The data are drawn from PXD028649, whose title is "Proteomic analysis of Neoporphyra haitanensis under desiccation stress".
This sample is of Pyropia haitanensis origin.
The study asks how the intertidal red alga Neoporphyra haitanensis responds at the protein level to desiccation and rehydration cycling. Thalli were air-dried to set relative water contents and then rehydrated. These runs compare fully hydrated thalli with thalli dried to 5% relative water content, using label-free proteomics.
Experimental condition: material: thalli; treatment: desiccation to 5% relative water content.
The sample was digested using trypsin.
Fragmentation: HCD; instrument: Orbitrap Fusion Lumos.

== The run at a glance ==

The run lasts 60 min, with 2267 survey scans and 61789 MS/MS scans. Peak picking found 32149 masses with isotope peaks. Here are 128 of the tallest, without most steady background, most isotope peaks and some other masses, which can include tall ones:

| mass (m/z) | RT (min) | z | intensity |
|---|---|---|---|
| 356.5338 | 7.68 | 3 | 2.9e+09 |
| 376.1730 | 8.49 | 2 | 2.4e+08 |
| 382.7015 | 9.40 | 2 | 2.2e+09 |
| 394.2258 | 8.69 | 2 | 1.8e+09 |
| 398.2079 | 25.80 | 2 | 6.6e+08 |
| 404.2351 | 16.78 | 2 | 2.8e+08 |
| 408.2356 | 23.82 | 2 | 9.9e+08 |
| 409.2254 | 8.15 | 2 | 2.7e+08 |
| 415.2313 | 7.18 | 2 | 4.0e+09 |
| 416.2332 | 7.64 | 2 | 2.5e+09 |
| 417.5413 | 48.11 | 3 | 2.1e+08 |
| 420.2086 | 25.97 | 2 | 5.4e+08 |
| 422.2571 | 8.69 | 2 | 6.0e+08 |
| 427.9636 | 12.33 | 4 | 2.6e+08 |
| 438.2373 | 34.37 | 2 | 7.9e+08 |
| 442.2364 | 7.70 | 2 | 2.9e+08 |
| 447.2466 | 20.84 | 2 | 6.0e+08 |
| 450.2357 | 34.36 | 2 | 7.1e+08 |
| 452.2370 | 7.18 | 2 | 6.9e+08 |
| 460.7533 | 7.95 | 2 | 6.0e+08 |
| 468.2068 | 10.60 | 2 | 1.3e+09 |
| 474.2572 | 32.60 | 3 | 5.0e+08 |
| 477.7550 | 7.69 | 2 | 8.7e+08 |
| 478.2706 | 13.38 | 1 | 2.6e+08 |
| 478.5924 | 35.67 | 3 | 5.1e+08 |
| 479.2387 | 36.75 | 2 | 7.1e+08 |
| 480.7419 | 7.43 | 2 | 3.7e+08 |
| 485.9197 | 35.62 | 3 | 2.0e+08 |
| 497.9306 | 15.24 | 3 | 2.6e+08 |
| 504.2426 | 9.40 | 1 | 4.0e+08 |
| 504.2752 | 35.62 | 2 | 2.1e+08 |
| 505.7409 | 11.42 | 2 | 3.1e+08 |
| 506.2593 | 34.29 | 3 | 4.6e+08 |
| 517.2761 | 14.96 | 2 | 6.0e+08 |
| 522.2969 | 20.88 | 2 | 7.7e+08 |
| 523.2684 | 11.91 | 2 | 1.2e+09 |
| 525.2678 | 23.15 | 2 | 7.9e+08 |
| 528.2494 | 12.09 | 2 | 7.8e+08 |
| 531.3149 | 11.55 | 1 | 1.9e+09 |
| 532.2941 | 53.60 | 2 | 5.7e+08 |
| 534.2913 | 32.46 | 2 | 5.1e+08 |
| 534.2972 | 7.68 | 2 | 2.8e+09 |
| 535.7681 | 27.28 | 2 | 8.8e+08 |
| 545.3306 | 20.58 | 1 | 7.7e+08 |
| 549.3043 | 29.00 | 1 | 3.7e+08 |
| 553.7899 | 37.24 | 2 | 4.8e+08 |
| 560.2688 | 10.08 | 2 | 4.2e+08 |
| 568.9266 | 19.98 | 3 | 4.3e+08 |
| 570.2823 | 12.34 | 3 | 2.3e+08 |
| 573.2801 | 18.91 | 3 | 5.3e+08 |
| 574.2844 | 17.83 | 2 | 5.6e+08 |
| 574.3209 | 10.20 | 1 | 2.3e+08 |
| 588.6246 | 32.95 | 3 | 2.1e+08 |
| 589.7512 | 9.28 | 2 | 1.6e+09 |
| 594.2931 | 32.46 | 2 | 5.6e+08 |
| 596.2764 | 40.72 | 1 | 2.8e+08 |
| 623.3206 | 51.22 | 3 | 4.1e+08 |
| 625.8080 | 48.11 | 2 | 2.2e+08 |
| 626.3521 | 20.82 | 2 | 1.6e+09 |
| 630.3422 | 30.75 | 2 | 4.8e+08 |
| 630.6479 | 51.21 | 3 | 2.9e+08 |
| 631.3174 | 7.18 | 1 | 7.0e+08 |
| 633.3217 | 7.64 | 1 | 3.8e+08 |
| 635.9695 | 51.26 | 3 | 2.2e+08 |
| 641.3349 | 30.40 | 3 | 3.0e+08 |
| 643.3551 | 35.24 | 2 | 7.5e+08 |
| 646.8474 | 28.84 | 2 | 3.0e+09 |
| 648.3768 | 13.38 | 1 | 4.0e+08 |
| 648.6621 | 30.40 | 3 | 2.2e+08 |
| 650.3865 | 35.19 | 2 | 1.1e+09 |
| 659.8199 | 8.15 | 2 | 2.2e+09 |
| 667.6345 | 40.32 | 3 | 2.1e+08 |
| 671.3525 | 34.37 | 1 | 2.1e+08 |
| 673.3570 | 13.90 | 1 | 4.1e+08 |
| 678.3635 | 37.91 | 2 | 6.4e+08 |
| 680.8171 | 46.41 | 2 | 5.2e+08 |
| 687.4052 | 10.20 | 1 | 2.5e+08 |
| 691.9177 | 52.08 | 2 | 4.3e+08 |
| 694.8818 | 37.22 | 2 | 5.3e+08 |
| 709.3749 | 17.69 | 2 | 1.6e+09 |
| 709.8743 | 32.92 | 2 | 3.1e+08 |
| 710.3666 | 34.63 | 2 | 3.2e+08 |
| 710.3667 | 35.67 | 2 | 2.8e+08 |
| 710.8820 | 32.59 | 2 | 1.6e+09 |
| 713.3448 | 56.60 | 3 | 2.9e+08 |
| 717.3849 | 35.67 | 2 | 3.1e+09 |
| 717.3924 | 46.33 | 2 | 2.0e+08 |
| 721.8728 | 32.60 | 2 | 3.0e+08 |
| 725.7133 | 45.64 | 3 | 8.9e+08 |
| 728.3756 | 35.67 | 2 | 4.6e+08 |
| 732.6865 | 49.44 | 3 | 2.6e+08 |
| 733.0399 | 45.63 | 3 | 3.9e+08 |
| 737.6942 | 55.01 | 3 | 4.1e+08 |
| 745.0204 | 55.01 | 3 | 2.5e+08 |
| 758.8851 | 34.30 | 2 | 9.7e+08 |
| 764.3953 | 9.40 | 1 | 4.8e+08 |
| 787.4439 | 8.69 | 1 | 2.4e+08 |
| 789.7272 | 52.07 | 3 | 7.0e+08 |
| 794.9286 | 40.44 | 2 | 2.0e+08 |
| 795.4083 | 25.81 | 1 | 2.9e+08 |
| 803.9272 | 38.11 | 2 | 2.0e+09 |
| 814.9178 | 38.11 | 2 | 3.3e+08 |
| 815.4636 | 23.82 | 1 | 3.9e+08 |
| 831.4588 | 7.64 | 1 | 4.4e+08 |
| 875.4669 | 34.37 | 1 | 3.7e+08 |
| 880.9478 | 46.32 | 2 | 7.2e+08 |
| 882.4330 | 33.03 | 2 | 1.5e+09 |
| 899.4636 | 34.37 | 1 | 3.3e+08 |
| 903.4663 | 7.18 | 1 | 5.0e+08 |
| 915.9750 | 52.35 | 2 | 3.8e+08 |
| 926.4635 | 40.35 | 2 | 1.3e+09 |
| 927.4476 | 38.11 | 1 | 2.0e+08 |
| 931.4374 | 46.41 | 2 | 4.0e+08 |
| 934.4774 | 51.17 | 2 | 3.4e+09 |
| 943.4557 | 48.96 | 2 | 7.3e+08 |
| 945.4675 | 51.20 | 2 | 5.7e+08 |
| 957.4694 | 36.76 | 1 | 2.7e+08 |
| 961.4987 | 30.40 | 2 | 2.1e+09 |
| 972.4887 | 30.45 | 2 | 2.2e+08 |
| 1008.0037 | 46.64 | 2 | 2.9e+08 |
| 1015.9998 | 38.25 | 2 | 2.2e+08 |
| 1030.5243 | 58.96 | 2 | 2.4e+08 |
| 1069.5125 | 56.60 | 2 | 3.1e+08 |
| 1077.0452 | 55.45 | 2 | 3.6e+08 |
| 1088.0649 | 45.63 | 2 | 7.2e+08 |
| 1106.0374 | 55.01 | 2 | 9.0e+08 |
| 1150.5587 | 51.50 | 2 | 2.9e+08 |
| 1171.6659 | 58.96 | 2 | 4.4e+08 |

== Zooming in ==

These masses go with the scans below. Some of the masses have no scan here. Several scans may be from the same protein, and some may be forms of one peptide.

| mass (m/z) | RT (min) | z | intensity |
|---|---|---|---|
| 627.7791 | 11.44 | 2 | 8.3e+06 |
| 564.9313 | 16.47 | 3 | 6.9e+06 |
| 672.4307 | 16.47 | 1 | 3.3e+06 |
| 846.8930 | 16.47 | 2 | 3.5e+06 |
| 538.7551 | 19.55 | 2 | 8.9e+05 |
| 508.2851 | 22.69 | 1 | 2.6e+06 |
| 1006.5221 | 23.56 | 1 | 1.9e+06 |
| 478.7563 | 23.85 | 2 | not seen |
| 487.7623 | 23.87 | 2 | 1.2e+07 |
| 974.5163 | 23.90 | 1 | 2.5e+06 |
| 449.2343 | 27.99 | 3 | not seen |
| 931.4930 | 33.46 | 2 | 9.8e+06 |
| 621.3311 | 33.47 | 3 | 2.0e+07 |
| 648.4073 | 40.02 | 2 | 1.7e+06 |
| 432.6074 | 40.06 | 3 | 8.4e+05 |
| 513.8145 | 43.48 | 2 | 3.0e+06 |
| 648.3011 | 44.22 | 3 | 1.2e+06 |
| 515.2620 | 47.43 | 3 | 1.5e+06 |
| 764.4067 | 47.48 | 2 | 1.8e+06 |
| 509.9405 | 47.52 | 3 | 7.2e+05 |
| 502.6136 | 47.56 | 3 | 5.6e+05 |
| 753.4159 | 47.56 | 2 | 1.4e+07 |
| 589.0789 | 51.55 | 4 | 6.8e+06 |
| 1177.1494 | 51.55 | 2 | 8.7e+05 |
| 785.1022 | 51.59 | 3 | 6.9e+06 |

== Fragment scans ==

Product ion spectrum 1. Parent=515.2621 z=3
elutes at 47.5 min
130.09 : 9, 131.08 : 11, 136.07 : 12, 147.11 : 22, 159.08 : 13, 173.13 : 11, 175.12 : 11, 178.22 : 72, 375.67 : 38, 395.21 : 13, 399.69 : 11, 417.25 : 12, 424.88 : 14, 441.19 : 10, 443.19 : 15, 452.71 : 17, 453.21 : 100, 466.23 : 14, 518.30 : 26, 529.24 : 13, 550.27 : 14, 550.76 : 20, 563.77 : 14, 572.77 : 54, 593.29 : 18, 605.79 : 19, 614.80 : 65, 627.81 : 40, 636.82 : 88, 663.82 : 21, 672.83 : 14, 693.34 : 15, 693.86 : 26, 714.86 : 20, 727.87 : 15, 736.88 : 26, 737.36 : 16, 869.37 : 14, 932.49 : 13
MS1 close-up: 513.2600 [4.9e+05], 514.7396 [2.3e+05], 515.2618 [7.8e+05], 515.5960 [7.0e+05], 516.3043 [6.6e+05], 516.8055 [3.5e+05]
Ions assigned: [(147.11, "y1+"), (417.25, "y5+"), (518.30, "y6+"), (636.82, "y12++"), (693.34, "y13++"), (736.88, "y14++"), (159.08, "b2+"), (130.09, "y1-NH3+"), (627.81, "y12-H2O++"), (727.87, "y14-H2O++"), (131.08, "a2+"), (136.07, "imm Y")]
Sequence: ASIPTIEYLTAAGAK, carrying a calcium ion in place of two protons (+37.947 Da) at an undetermined site (confidence 40%)
From: Phosphoglycerate kinase (B0M0U3, Pyropia yezoensis), if the peptide is right

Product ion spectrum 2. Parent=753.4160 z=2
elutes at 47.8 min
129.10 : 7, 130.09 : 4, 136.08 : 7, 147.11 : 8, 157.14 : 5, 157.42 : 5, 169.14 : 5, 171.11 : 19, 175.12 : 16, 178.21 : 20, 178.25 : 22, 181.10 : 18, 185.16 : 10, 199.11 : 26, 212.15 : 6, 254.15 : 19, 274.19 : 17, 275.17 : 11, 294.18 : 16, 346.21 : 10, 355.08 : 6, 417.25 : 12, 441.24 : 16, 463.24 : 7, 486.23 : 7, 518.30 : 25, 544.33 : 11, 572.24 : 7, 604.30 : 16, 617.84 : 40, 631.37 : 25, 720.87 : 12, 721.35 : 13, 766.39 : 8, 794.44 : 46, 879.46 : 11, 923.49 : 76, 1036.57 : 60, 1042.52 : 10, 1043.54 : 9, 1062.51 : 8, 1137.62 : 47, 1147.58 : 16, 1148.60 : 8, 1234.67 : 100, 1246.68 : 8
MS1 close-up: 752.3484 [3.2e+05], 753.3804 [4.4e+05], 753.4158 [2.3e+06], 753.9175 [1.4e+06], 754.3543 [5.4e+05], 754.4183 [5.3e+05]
Ions assigned: [(147.11, "y1+"), (275.17, "y3+"), (346.21, "y4+"), (417.25, "y5+"), (518.30, "y6+"), (631.37, "y7+"), (794.44, "y8+"), (923.49, "y9+"), (1036.57, "y10+"), (1137.62, "y11+"), (1234.67, "y12+"), (617.84, "y12++"), (129.10, "y1-H2O+"), (130.09, "y1-NH3+"), (254.15, "b3-H2O+"), (171.11, "internal PT-CO"), (181.10, "internal PT-H2O"), (199.11, "internal PT"), (604.30, "internal PTIEY"), (136.08, "imm Y")]
Sequence: ASIPTIEYLTAAGAK (confidence 99%)
From: Phosphoglycerate kinase (B0M0U3, Pyropia yezoensis)

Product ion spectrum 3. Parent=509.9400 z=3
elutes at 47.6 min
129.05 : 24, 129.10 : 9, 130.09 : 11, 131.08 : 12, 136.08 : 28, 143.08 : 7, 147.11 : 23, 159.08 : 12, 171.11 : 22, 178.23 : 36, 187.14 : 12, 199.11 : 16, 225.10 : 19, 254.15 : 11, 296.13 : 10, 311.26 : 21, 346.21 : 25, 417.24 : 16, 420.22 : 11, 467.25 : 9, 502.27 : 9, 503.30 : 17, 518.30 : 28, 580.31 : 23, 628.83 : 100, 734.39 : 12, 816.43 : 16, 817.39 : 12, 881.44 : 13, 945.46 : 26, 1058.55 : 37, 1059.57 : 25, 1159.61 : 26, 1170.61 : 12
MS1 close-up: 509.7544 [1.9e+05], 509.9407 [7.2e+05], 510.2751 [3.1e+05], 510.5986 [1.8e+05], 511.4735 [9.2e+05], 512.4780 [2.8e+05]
Compared with scan 2, the neutral mass is about 21.98 Da heavier. Recurring here: scan 2's y1+, y4+, y5+ and y6+. Shifted by that mass, divided by the ion's charge: that scan's y9+ to 945.46, y10+ to 1058.55, y11+ to 1159.61, y12++ to 628.83.
Ions assigned: [(147.11, "y1+"), (346.21, "y4+"), (417.24, "y5+"), (518.30, "y6+"), (945.46, "y9+"), (1058.55, "y10+"), (1159.61, "y11+"), (580.31, "y11++"), (628.83, "y12++"), (159.08, "b2+"), (129.10, "y1-H2O+"), (130.09, "y1-NH3+"), (254.15, "b3-H2O+"), (131.08, "a2+"), (143.08, "internal AA"), (171.11, "internal PT-CO"), (199.11, "internal PT"), (136.08, "imm Y")]
Sequence: ASIPTIEYLTAAGAK plus a sodium ion in place of a proton (+21.982 Da), site not determined (confidence 90%)
From: Phosphoglycerate kinase (B0M0U3, Pyropia yezoensis)

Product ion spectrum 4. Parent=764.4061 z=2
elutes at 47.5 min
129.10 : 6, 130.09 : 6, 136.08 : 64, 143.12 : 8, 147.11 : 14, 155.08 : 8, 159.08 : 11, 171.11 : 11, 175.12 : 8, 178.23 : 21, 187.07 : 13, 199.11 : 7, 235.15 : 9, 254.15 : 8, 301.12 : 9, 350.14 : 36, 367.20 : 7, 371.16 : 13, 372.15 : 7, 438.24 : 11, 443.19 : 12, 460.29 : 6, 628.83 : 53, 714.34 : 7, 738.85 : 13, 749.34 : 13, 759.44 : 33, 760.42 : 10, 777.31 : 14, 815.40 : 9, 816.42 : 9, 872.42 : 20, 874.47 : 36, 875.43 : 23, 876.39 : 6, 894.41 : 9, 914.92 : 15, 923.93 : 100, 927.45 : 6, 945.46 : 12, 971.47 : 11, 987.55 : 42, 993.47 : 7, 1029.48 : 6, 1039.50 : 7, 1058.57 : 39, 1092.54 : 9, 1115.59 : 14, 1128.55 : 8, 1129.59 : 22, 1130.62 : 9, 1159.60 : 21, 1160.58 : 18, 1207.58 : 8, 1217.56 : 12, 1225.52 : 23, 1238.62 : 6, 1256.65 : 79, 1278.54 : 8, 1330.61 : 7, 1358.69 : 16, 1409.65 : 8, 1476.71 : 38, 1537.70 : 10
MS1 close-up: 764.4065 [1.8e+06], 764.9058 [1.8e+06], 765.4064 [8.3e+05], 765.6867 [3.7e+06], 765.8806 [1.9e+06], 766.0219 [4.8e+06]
Ions assigned: [(147.11, "y1+"), (945.46, "y9+"), (1159.60, "y11+"), (1256.65, "y12+"), (628.83, "y12++"), (159.08, "b2+"), (129.10, "y1-H2O+"), (130.09, "y1-NH3+"), (927.45, "y9-H2O+"), (254.15, "b3-H2O+"), (136.08, "imm Y")]
Sequence: ASIPTIEYLTAAGAK and a sodium ion in place of a proton (+21.982 Da), position not fixed by the fragments (confidence 40%)
From: Phosphoglycerate kinase (B0M0U3, Pyropia yezoensis), if the peptide is right

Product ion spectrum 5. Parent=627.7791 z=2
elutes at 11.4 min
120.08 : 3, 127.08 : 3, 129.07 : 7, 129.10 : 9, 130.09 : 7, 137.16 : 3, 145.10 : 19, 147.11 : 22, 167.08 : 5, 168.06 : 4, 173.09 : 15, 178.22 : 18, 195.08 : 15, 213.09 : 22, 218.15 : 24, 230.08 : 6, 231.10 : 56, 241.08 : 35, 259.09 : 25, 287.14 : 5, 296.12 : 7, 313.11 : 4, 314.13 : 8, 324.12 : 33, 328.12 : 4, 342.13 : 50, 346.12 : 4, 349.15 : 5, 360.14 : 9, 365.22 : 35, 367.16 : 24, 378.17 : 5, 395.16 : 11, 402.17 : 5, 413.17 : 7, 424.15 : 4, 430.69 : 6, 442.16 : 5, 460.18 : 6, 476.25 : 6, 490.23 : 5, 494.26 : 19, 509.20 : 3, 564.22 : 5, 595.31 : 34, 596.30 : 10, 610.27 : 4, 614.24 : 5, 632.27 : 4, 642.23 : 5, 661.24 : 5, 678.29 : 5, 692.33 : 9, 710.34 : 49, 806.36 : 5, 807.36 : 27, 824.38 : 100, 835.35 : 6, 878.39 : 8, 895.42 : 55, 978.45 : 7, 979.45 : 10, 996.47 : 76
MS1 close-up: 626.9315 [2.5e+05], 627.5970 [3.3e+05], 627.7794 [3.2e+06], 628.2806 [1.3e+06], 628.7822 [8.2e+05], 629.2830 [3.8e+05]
Ions assigned: [(147.11, "y1+"), (218.15, "y2+"), (365.22, "y3+"), (494.26, "y4+"), (595.31, "y5+"), (710.34, "y6+"), (824.38, "y7+"), (895.42, "y8+"), (996.47, "y9+"), (259.09, "b2+"), (360.14, "b3+"), (129.10, "y1-H2O+"), (130.09, "y1-NH3+"), (476.25, "y4-H2O+"), (692.33, "y6-H2O+"), (806.36, "y7-H2O+"), (807.36, "y7-NH3+"), (878.39, "y8-NH3+"), (978.45, "y9-H2O+"), (979.45, "y9-NH3+"), (490.23, "y9-NH3++"), (241.08, "b2-H2O+"), (342.13, "b3-H2O+"), (642.23, "b6-H2O+"), (231.10, "a2+"), (145.10, "internal TA-CO"), (173.09, "internal TA"), (230.08, "internal ND"), (287.14, "internal TAN"), (378.17, "internal TEF"), (120.08, "imm F")]
Sequence: EETANDTEFAK (confidence 99%)
From: Phosphoglycerate kinase (B0M0U3, Pyropia yezoensis)

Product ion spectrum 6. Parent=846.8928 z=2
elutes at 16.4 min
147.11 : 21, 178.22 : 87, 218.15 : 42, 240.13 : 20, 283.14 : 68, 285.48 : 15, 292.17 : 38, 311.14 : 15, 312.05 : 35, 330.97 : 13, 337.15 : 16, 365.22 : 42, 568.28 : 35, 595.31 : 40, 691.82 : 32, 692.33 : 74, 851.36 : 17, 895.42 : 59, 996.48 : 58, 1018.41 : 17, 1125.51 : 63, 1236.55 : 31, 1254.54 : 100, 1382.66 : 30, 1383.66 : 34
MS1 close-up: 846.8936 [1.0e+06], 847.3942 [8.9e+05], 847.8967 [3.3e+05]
Against scan 5, the neutral mass is about 438.23 Da heavier. Recurring here: scan 5's y1+, y2+, y3+, y5+, y8+ and y9+.
Ions assigned: [(147.11, "y1+"), (218.15, "y2+"), (365.22, "y3+"), (595.31, "y5+"), (895.42, "y8+"), (996.48, "y9+"), (1125.51, "y10+"), (1254.54, "y11+"), (1382.66, "y12+"), (691.82, "y12++"), (311.14, "b2+"), (568.28, "b4+"), (692.33, "y6-H2O+"), (1236.55, "y11-H2O+"), (283.14, "a2+"), (292.17, "internal YK"), (1383.66, "y12+ iso1")]
Sequence: FYKEETANDTEFAK (confidence 99%)
From: Phosphoglycerate kinase (B0M0U3, Pyropia yezoensis)

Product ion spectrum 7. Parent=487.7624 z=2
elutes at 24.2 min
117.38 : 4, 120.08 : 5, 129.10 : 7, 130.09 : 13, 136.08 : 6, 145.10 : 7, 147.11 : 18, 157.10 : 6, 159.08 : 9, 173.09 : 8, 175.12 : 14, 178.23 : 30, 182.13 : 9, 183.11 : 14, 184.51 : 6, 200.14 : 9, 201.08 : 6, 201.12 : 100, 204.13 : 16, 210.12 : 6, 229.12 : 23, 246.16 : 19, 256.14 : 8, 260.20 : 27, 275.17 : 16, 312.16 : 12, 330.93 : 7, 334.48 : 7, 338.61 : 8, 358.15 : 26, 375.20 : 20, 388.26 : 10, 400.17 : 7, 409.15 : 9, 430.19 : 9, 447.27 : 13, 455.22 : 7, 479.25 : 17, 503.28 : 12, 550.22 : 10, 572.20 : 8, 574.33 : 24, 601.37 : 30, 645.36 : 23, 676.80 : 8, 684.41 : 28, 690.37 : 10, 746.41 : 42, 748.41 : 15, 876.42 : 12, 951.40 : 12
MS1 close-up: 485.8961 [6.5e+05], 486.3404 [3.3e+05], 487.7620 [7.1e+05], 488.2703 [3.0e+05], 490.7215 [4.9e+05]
Ions assigned: [(147.11, "y1+"), (204.13, "y2+"), (275.17, "y3+"), (388.26, "y4+"), (503.28, "y5+"), (574.33, "y6+"), (645.36, "y7+"), (746.41, "y8+"), (229.12, "b2+"), (129.10, "y1-H2O+"), (130.09, "y1-NH3+"), (312.16, "b3-H2O+"), (201.12, "a2+"), (479.25, "prec-NH3++"), (145.10, "internal TA-CO"), (173.09, "internal TA")]
Sequence: DLTAADLAGK (confidence 99%)
From: Phosphoglycerate kinase (B0M0U3, Pyropia yezoensis)

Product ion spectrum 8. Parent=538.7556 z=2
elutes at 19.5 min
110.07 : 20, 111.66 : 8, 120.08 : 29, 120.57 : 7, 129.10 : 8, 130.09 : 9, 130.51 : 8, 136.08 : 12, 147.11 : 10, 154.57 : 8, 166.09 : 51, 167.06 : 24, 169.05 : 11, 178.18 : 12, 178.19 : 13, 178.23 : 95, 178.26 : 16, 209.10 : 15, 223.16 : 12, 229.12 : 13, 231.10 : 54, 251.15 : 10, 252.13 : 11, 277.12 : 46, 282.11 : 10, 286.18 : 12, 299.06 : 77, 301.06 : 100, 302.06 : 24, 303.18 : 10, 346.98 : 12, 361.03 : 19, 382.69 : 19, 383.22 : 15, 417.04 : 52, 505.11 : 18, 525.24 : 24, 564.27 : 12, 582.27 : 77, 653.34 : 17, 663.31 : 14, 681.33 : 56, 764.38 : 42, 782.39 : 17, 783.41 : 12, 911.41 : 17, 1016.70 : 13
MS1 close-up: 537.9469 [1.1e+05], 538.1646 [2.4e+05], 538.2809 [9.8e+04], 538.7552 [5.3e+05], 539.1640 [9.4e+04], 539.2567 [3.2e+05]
Ions assigned: [(166.09, "y1+"), (209.10, "b2+"), (525.24, "b6+"), (582.27, "b7+"), (681.33, "b8+"), (782.39, "b9+"), (911.41, "b10+"), (277.12, "y2-H2O+"), (663.31, "b8-H2O+"), (764.38, "b9-H2O+"), (382.69, "b9-H2O++"), (653.34, "a8+"), (110.07, "imm H"), (120.08, "imm F")]
Sequence: AHGSTAGVTEF (confidence 99%)
From: Phosphoglycerate kinase (B0M0U3, Pyropia yezoensis)

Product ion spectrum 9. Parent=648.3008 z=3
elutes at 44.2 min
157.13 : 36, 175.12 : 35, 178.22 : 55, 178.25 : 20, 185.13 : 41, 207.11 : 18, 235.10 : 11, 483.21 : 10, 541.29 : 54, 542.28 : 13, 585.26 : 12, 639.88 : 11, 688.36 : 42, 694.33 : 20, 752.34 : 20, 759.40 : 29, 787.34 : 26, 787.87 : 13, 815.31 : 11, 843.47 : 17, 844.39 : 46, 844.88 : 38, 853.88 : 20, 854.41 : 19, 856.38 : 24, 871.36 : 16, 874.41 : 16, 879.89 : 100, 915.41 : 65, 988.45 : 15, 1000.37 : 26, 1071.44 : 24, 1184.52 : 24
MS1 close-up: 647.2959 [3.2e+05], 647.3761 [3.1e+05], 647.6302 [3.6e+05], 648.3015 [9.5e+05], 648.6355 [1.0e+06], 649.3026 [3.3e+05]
Ions assigned: [(175.12, "y1+"), (541.29, "y5+"), (688.36, "y6+"), (759.40, "y7+"), (874.41, "y8+"), (988.45, "y9+"), (787.34, "y14++"), (844.39, "y15++"), (879.89, "y16++"), (915.41, "y17++"), (185.13, "b2+"), (856.38, "b8+"), (1184.52, "b11+"), (871.36, "y16-NH3++"), (157.13, "a2+")]
Sequence: LAANADMFVNDAFGTAHR, carrying a sodium ion in place of a proton (+21.982 Da) at an undetermined site (confidence 90%)
From: Phosphoglycerate kinase (B0M0U3, Pyropia yezoensis)

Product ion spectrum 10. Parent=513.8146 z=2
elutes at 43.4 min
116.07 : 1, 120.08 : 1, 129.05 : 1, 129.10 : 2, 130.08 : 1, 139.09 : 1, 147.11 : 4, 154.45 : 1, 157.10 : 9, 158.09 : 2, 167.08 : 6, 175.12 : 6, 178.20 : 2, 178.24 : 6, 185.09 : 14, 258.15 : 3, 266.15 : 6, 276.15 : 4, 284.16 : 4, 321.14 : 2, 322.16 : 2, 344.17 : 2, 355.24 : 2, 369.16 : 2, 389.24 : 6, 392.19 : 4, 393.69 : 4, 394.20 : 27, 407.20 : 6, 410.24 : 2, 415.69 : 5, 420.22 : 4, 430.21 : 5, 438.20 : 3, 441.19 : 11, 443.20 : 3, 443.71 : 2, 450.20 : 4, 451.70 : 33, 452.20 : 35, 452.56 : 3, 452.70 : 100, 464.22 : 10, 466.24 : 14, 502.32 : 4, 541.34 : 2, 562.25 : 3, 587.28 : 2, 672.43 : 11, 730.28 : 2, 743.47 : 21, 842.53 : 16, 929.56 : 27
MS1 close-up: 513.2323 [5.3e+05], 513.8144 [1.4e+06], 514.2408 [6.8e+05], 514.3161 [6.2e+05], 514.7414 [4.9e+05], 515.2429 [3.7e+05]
Ions assigned: [(147.11, "y1+"), (276.15, "y2+"), (389.24, "y3+"), (502.32, "y4+"), (672.43, "y6+"), (743.47, "y7+"), (842.53, "y8+"), (929.56, "y9+"), (185.09, "b2+"), (284.16, "b3+"), (129.10, "y1-H2O+"), (130.08, "y1-NH3+"), (258.15, "y2-H2O+"), (167.08, "b2-H2O+"), (266.15, "b3-H2O+"), (157.10, "a2+"), (355.24, "internal AGLL")]
Sequence: PSVAGLLLEK (confidence 99%)
From: Phosphoglycerate kinase (B0M0U3, Pyropia yezoensis)

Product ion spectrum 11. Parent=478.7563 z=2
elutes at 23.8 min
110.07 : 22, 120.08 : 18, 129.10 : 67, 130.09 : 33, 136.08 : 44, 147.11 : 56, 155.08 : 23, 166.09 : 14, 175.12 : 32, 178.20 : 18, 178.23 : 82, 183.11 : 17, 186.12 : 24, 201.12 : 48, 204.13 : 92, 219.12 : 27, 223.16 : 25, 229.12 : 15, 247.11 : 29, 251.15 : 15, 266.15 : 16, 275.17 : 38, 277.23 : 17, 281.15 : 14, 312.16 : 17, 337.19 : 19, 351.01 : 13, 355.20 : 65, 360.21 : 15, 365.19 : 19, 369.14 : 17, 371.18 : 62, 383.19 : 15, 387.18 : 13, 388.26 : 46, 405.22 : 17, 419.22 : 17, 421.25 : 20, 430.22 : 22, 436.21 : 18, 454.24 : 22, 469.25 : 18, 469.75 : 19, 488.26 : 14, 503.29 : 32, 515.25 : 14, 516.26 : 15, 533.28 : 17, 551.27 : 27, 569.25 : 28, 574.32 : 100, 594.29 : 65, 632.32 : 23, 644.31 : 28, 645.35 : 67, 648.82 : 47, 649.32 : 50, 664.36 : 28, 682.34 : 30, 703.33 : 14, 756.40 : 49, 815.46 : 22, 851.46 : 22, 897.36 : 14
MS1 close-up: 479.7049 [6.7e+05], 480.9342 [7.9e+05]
Against scan 7, the neutral mass is about 18.01 Da lighter. The peaks in common include scan 7's b2+, y1+, y2+, y3+, y4+, y5+, y6+ and y7+.
Ions assigned: [(147.11, "y1+"), (204.13, "y2+"), (275.17, "y3+"), (388.26, "y4+"), (503.29, "y5+"), (574.32, "y6+"), (645.35, "y7+"), (421.25, "y9++"), (229.12, "b2+"), (312.16, "b3+"), (383.19, "b4+"), (454.24, "b5+"), (569.25, "b6+"), (682.34, "b7+"), (129.10, "y1-H2O+"), (130.09, "y1-NH3+"), (186.12, "y2-H2O+"), (436.21, "b5-H2O+"), (201.12, "a2+"), (355.20, "a4+"), (469.75, "prec-H2O++")]
Sequence: DLT(-18.01)AADLAGK (confidence 80%); alternatively D(-18.01)LTAADLAGK (confidence 5%)
From: Phosphoglycerate kinase (B0M0U3, Pyropia yezoensis)

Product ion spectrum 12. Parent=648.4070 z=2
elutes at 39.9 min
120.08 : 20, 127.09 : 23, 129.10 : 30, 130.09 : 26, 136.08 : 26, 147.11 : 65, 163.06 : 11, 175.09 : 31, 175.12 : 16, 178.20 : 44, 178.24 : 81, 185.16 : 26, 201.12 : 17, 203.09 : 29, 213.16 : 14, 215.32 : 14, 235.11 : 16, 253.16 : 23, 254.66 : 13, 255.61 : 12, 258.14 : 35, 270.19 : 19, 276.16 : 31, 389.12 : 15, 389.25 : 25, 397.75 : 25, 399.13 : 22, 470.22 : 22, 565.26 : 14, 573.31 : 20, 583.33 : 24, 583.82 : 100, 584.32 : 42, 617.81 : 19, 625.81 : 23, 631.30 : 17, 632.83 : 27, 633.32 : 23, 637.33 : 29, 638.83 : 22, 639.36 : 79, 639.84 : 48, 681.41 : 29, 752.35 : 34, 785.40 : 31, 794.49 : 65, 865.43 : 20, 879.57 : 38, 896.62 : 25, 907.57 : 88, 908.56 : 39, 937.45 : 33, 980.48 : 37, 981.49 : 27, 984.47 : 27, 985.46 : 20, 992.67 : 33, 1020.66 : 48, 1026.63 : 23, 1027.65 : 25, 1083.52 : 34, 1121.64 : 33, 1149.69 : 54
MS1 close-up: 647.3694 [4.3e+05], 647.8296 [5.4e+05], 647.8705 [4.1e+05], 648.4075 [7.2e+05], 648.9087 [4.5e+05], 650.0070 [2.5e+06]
Ions assigned: [(147.11, "y1+"), (276.16, "y2+"), (1026.63, "y10+"), (270.19, "b2+"), (681.41, "b7+"), (794.49, "b8+"), (397.75, "b8++"), (907.57, "b9+"), (1020.66, "b10+"), (1149.69, "b11+"), (129.10, "y1-H2O+"), (130.09, "y1-NH3+"), (258.14, "y2-H2O+"), (253.16, "b2-NH3+"), (879.57, "a9+")]
Sequence: LRPSVAGLLLEK (confidence 99%)
From: Phosphoglycerate kinase (B0M0U3, Pyropia yezoensis)

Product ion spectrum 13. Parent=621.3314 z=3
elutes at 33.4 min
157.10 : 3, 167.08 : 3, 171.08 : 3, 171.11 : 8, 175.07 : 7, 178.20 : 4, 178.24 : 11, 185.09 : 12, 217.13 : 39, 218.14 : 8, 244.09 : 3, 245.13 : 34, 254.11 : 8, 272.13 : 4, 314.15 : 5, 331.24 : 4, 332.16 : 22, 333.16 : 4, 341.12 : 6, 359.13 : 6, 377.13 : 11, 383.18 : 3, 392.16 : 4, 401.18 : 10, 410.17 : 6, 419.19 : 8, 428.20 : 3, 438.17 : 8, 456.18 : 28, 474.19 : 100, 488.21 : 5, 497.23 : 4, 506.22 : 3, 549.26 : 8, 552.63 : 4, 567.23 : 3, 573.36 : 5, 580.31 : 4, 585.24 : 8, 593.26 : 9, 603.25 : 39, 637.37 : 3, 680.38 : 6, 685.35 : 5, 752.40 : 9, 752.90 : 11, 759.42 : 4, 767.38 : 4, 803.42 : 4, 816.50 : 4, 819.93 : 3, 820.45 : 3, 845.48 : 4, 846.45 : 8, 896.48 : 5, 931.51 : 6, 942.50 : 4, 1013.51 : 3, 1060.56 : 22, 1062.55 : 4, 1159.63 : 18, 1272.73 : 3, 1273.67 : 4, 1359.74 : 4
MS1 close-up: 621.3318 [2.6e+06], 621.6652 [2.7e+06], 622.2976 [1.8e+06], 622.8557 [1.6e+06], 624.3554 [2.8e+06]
Ions assigned: [(331.24, "y3+"), (573.36, "y5+"), (931.51, "y8+"), (1060.56, "y9+"), (1159.63, "y10+"), (580.31, "y10++"), (1359.74, "y12+"), (680.38, "y12++"), (752.40, "y14++"), (846.45, "y16++"), (171.11, "b2+"), (685.35, "b8-H2O+"), (752.90, "y14++ iso1")]
Sequence: GLSTGSSLVEDDKIELAK (confidence 90%)
From: Phosphoglycerate kinase (B0M0U3, Pyropia yezoensis)

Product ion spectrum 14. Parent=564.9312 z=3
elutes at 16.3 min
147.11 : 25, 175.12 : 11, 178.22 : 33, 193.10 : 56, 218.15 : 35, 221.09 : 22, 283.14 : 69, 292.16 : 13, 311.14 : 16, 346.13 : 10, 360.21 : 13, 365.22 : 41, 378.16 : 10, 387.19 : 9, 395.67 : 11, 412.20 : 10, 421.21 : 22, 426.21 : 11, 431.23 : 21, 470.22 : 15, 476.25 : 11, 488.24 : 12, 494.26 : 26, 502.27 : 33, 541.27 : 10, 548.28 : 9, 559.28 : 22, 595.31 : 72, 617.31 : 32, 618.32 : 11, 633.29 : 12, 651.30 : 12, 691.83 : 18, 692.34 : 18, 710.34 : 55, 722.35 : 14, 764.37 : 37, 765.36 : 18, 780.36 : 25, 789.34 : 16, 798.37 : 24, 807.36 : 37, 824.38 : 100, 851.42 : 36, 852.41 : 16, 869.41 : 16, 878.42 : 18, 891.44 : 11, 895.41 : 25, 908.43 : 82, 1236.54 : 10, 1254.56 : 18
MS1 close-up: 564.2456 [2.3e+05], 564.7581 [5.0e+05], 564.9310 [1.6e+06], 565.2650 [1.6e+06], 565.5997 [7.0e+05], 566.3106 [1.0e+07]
The same neutral mass as scan 6, at another charge and at about the same time. The peaks in common include scan 6's b2+, y1+, y2+, y3+, y5+, y8+, y11+ and y12++.
Ions assigned: [(147.11, "y1+"), (218.15, "y2+"), (365.22, "y3+"), (494.26, "y4+"), (595.31, "y5+"), (710.34, "y6+"), (824.38, "y7+"), (895.41, "y8+"), (1254.56, "y11+"), (691.83, "y12++"), (311.14, "b2+"), (798.37, "b6+"), (869.41, "b7+"), (476.25, "y4-H2O+"), (692.34, "y6-H2O+"), (807.36, "y7-NH3+"), (1236.54, "y11-H2O+"), (780.36, "b6-H2O+"), (426.21, "b7-H2O++"), (283.14, "a2+"), (387.19, "internal KEE"), (421.21, "internal YKE"), (488.24, "internal KEET")]
Sequence: FYKEETANDTEFAK (confidence 99%)
From: Phosphoglycerate kinase (B0M0U3, Pyropia yezoensis)

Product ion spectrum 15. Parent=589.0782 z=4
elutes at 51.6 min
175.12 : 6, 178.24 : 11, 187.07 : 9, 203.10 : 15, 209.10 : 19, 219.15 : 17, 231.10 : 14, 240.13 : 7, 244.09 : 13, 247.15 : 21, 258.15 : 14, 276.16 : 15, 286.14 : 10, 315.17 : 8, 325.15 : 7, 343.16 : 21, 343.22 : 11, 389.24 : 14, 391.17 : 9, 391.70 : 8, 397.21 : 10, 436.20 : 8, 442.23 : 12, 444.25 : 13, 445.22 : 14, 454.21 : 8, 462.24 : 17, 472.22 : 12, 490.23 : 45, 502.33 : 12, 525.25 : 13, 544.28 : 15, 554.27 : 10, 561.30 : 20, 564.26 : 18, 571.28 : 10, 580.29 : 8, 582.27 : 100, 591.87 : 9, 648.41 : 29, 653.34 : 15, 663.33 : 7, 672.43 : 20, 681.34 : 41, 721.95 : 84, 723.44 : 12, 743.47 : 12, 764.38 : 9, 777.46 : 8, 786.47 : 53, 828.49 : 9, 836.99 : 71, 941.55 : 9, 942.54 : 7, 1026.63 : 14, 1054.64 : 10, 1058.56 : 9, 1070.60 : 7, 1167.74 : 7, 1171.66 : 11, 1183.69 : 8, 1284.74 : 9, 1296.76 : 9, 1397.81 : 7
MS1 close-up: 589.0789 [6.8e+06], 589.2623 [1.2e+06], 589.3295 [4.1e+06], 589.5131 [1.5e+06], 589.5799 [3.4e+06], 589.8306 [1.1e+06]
Compared with scan 8, this peptide measures about 1276.79 Da heavier. Shared peaks include that scan's b2+, b6+, b7+ and b8+.
Ions assigned: [(276.16, "y2+"), (389.24, "y3+"), (502.33, "y4+"), (672.43, "y6+"), (743.47, "y7+"), (1026.63, "y10+"), (591.87, "y11++"), (648.41, "y12++"), (721.95, "y13++"), (786.47, "y14++"), (836.99, "y15++"), (209.10, "b2+"), (454.21, "b5+"), (525.25, "b6+"), (582.27, "b7+"), (681.34, "b8+"), (391.70, "b9++"), (258.15, "y2-H2O+"), (777.46, "y14-H2O++"), (941.55, "y18-H2O++"), (436.20, "b5-H2O+"), (564.26, "b7-H2O+"), (663.33, "b8-H2O+"), (764.38, "b9-H2O+"), (554.27, "a7+"), (653.34, "a8+"), (203.10, "internal TE-CO"), (231.10, "internal TE"), (315.17, "internal SVAG")]
Sequence: AHGSTAGVTEFLRPSVAGLLLEK (confidence 99%)
From: Phosphoglycerate kinase (B0M0U3, Pyropia yezoensis)

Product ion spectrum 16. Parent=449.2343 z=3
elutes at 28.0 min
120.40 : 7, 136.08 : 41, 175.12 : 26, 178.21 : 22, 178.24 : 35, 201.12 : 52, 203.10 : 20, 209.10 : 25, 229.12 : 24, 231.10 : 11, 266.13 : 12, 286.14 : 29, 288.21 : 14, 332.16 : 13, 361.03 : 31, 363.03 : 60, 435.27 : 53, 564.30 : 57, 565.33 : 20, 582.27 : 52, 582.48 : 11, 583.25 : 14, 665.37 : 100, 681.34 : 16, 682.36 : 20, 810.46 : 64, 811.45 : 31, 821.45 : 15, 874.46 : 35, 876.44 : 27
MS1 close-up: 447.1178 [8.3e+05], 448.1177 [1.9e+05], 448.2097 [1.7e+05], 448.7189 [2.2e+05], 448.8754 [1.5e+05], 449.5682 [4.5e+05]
Against scan 8, this peptide measures about 269.18 Da heavier. The peaks in common include scan 8's b2+, b7+ and b8+. Shifted by that mass: that scan's y1+ to 435.27 (y3+ here).
Ions assigned: [(175.12, "y1+"), (288.21, "y2+"), (435.27, "y3+"), (665.37, "y5+"), (821.45, "y7+"), (209.10, "b2+"), (266.13, "b3+"), (582.27, "b7+"), (681.34, "b8+"), (332.16, "b8-H2O++")]
Sequence: AHGSTAGVTEFLR (confidence 99%)
From: Phosphoglycerate kinase (B0M0U3, Pyropia yezoensis)

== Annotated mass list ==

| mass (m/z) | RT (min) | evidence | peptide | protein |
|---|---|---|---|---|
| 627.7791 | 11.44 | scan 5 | EETANDTEFAK | Phosphoglycerate kinase (B0M0U3) |
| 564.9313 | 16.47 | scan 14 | FYKEETANDTEFAK | Phosphoglycerate kinase (B0M0U3) |
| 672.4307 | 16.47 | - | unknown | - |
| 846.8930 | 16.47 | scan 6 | FYKEETANDTEFAK | Phosphoglycerate kinase (B0M0U3) |
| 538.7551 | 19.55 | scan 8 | AHGSTAGVTEF | Phosphoglycerate kinase (B0M0U3) |
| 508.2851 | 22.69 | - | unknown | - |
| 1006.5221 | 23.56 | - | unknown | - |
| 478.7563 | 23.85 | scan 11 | DLT(-18.01)AADLAGK (site uncertain) | Phosphoglycerate kinase (B0M0U3) |
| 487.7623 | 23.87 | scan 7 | DLTAADLAGK | Phosphoglycerate kinase (B0M0U3) |
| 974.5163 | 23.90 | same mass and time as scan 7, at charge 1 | DLTAADLAGK | Phosphoglycerate kinase (B0M0U3) |
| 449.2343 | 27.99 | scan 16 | AHGSTAGVTEFLR | Phosphoglycerate kinase (B0M0U3) |
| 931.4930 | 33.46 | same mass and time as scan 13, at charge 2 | GLSTGSSLVEDDKIELAK | Phosphoglycerate kinase (B0M0U3) |
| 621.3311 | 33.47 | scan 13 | GLSTGSSLVEDDKIELAK | Phosphoglycerate kinase (B0M0U3) |
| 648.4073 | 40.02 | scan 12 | LRPSVAGLLLEK | Phosphoglycerate kinase (B0M0U3) |
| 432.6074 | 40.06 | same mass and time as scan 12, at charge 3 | LRPSVAGLLLEK | Phosphoglycerate kinase (B0M0U3) |
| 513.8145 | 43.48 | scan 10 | PSVAGLLLEK | Phosphoglycerate kinase (B0M0U3) |
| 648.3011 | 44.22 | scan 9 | LAANADMFVNDAFGTAHR plus a sodium ion in place of a proton (+21.982 Da), site not determined | Phosphoglycerate kinase (B0M0U3) |
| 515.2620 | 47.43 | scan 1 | ASIPTIEYLTAAGAK and a calcium ion in place of two protons (+37.947 Da), position not fixed by the fragments (only a guess) | Phosphoglycerate kinase (B0M0U3), if the peptide is right |
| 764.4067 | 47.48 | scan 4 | ASIPTIEYLTAAGAK + a sodium ion in place of a proton (+21.982 Da) (site open) (only a guess) | Phosphoglycerate kinase (B0M0U3), if the peptide is right |
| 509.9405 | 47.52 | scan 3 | ASIPTIEYLTAAGAK plus a sodium ion in place of a proton (+21.982 Da), site not determined | Phosphoglycerate kinase (B0M0U3) |
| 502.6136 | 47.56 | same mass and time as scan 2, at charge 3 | ASIPTIEYLTAAGAK | Phosphoglycerate kinase (B0M0U3) |
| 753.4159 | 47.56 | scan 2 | ASIPTIEYLTAAGAK | Phosphoglycerate kinase (B0M0U3) |
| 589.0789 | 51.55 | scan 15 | AHGSTAGVTEFLRPSVAGLLLEK | Phosphoglycerate kinase (B0M0U3) |
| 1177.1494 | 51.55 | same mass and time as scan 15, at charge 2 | AHGSTAGVTEFLRPSVAGLLLEK | Phosphoglycerate kinase (B0M0U3) |
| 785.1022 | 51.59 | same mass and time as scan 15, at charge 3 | AHGSTAGVTEFLRPSVAGLLLEK | Phosphoglycerate kinase (B0M0U3) |

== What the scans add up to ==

- Scans 2, 3, 5, 6, 7, 8, 9, 10, 11, 12, 13, 14, 15 and 16: 11 peptides of Phosphoglycerate kinase (B0M0U3, Pyropia yezoensis). These scans cover residues 65-74, 99-113, 179-192, 194-234 and 291-308 of its 457 residues. Scans 1 and 4 may belong here too.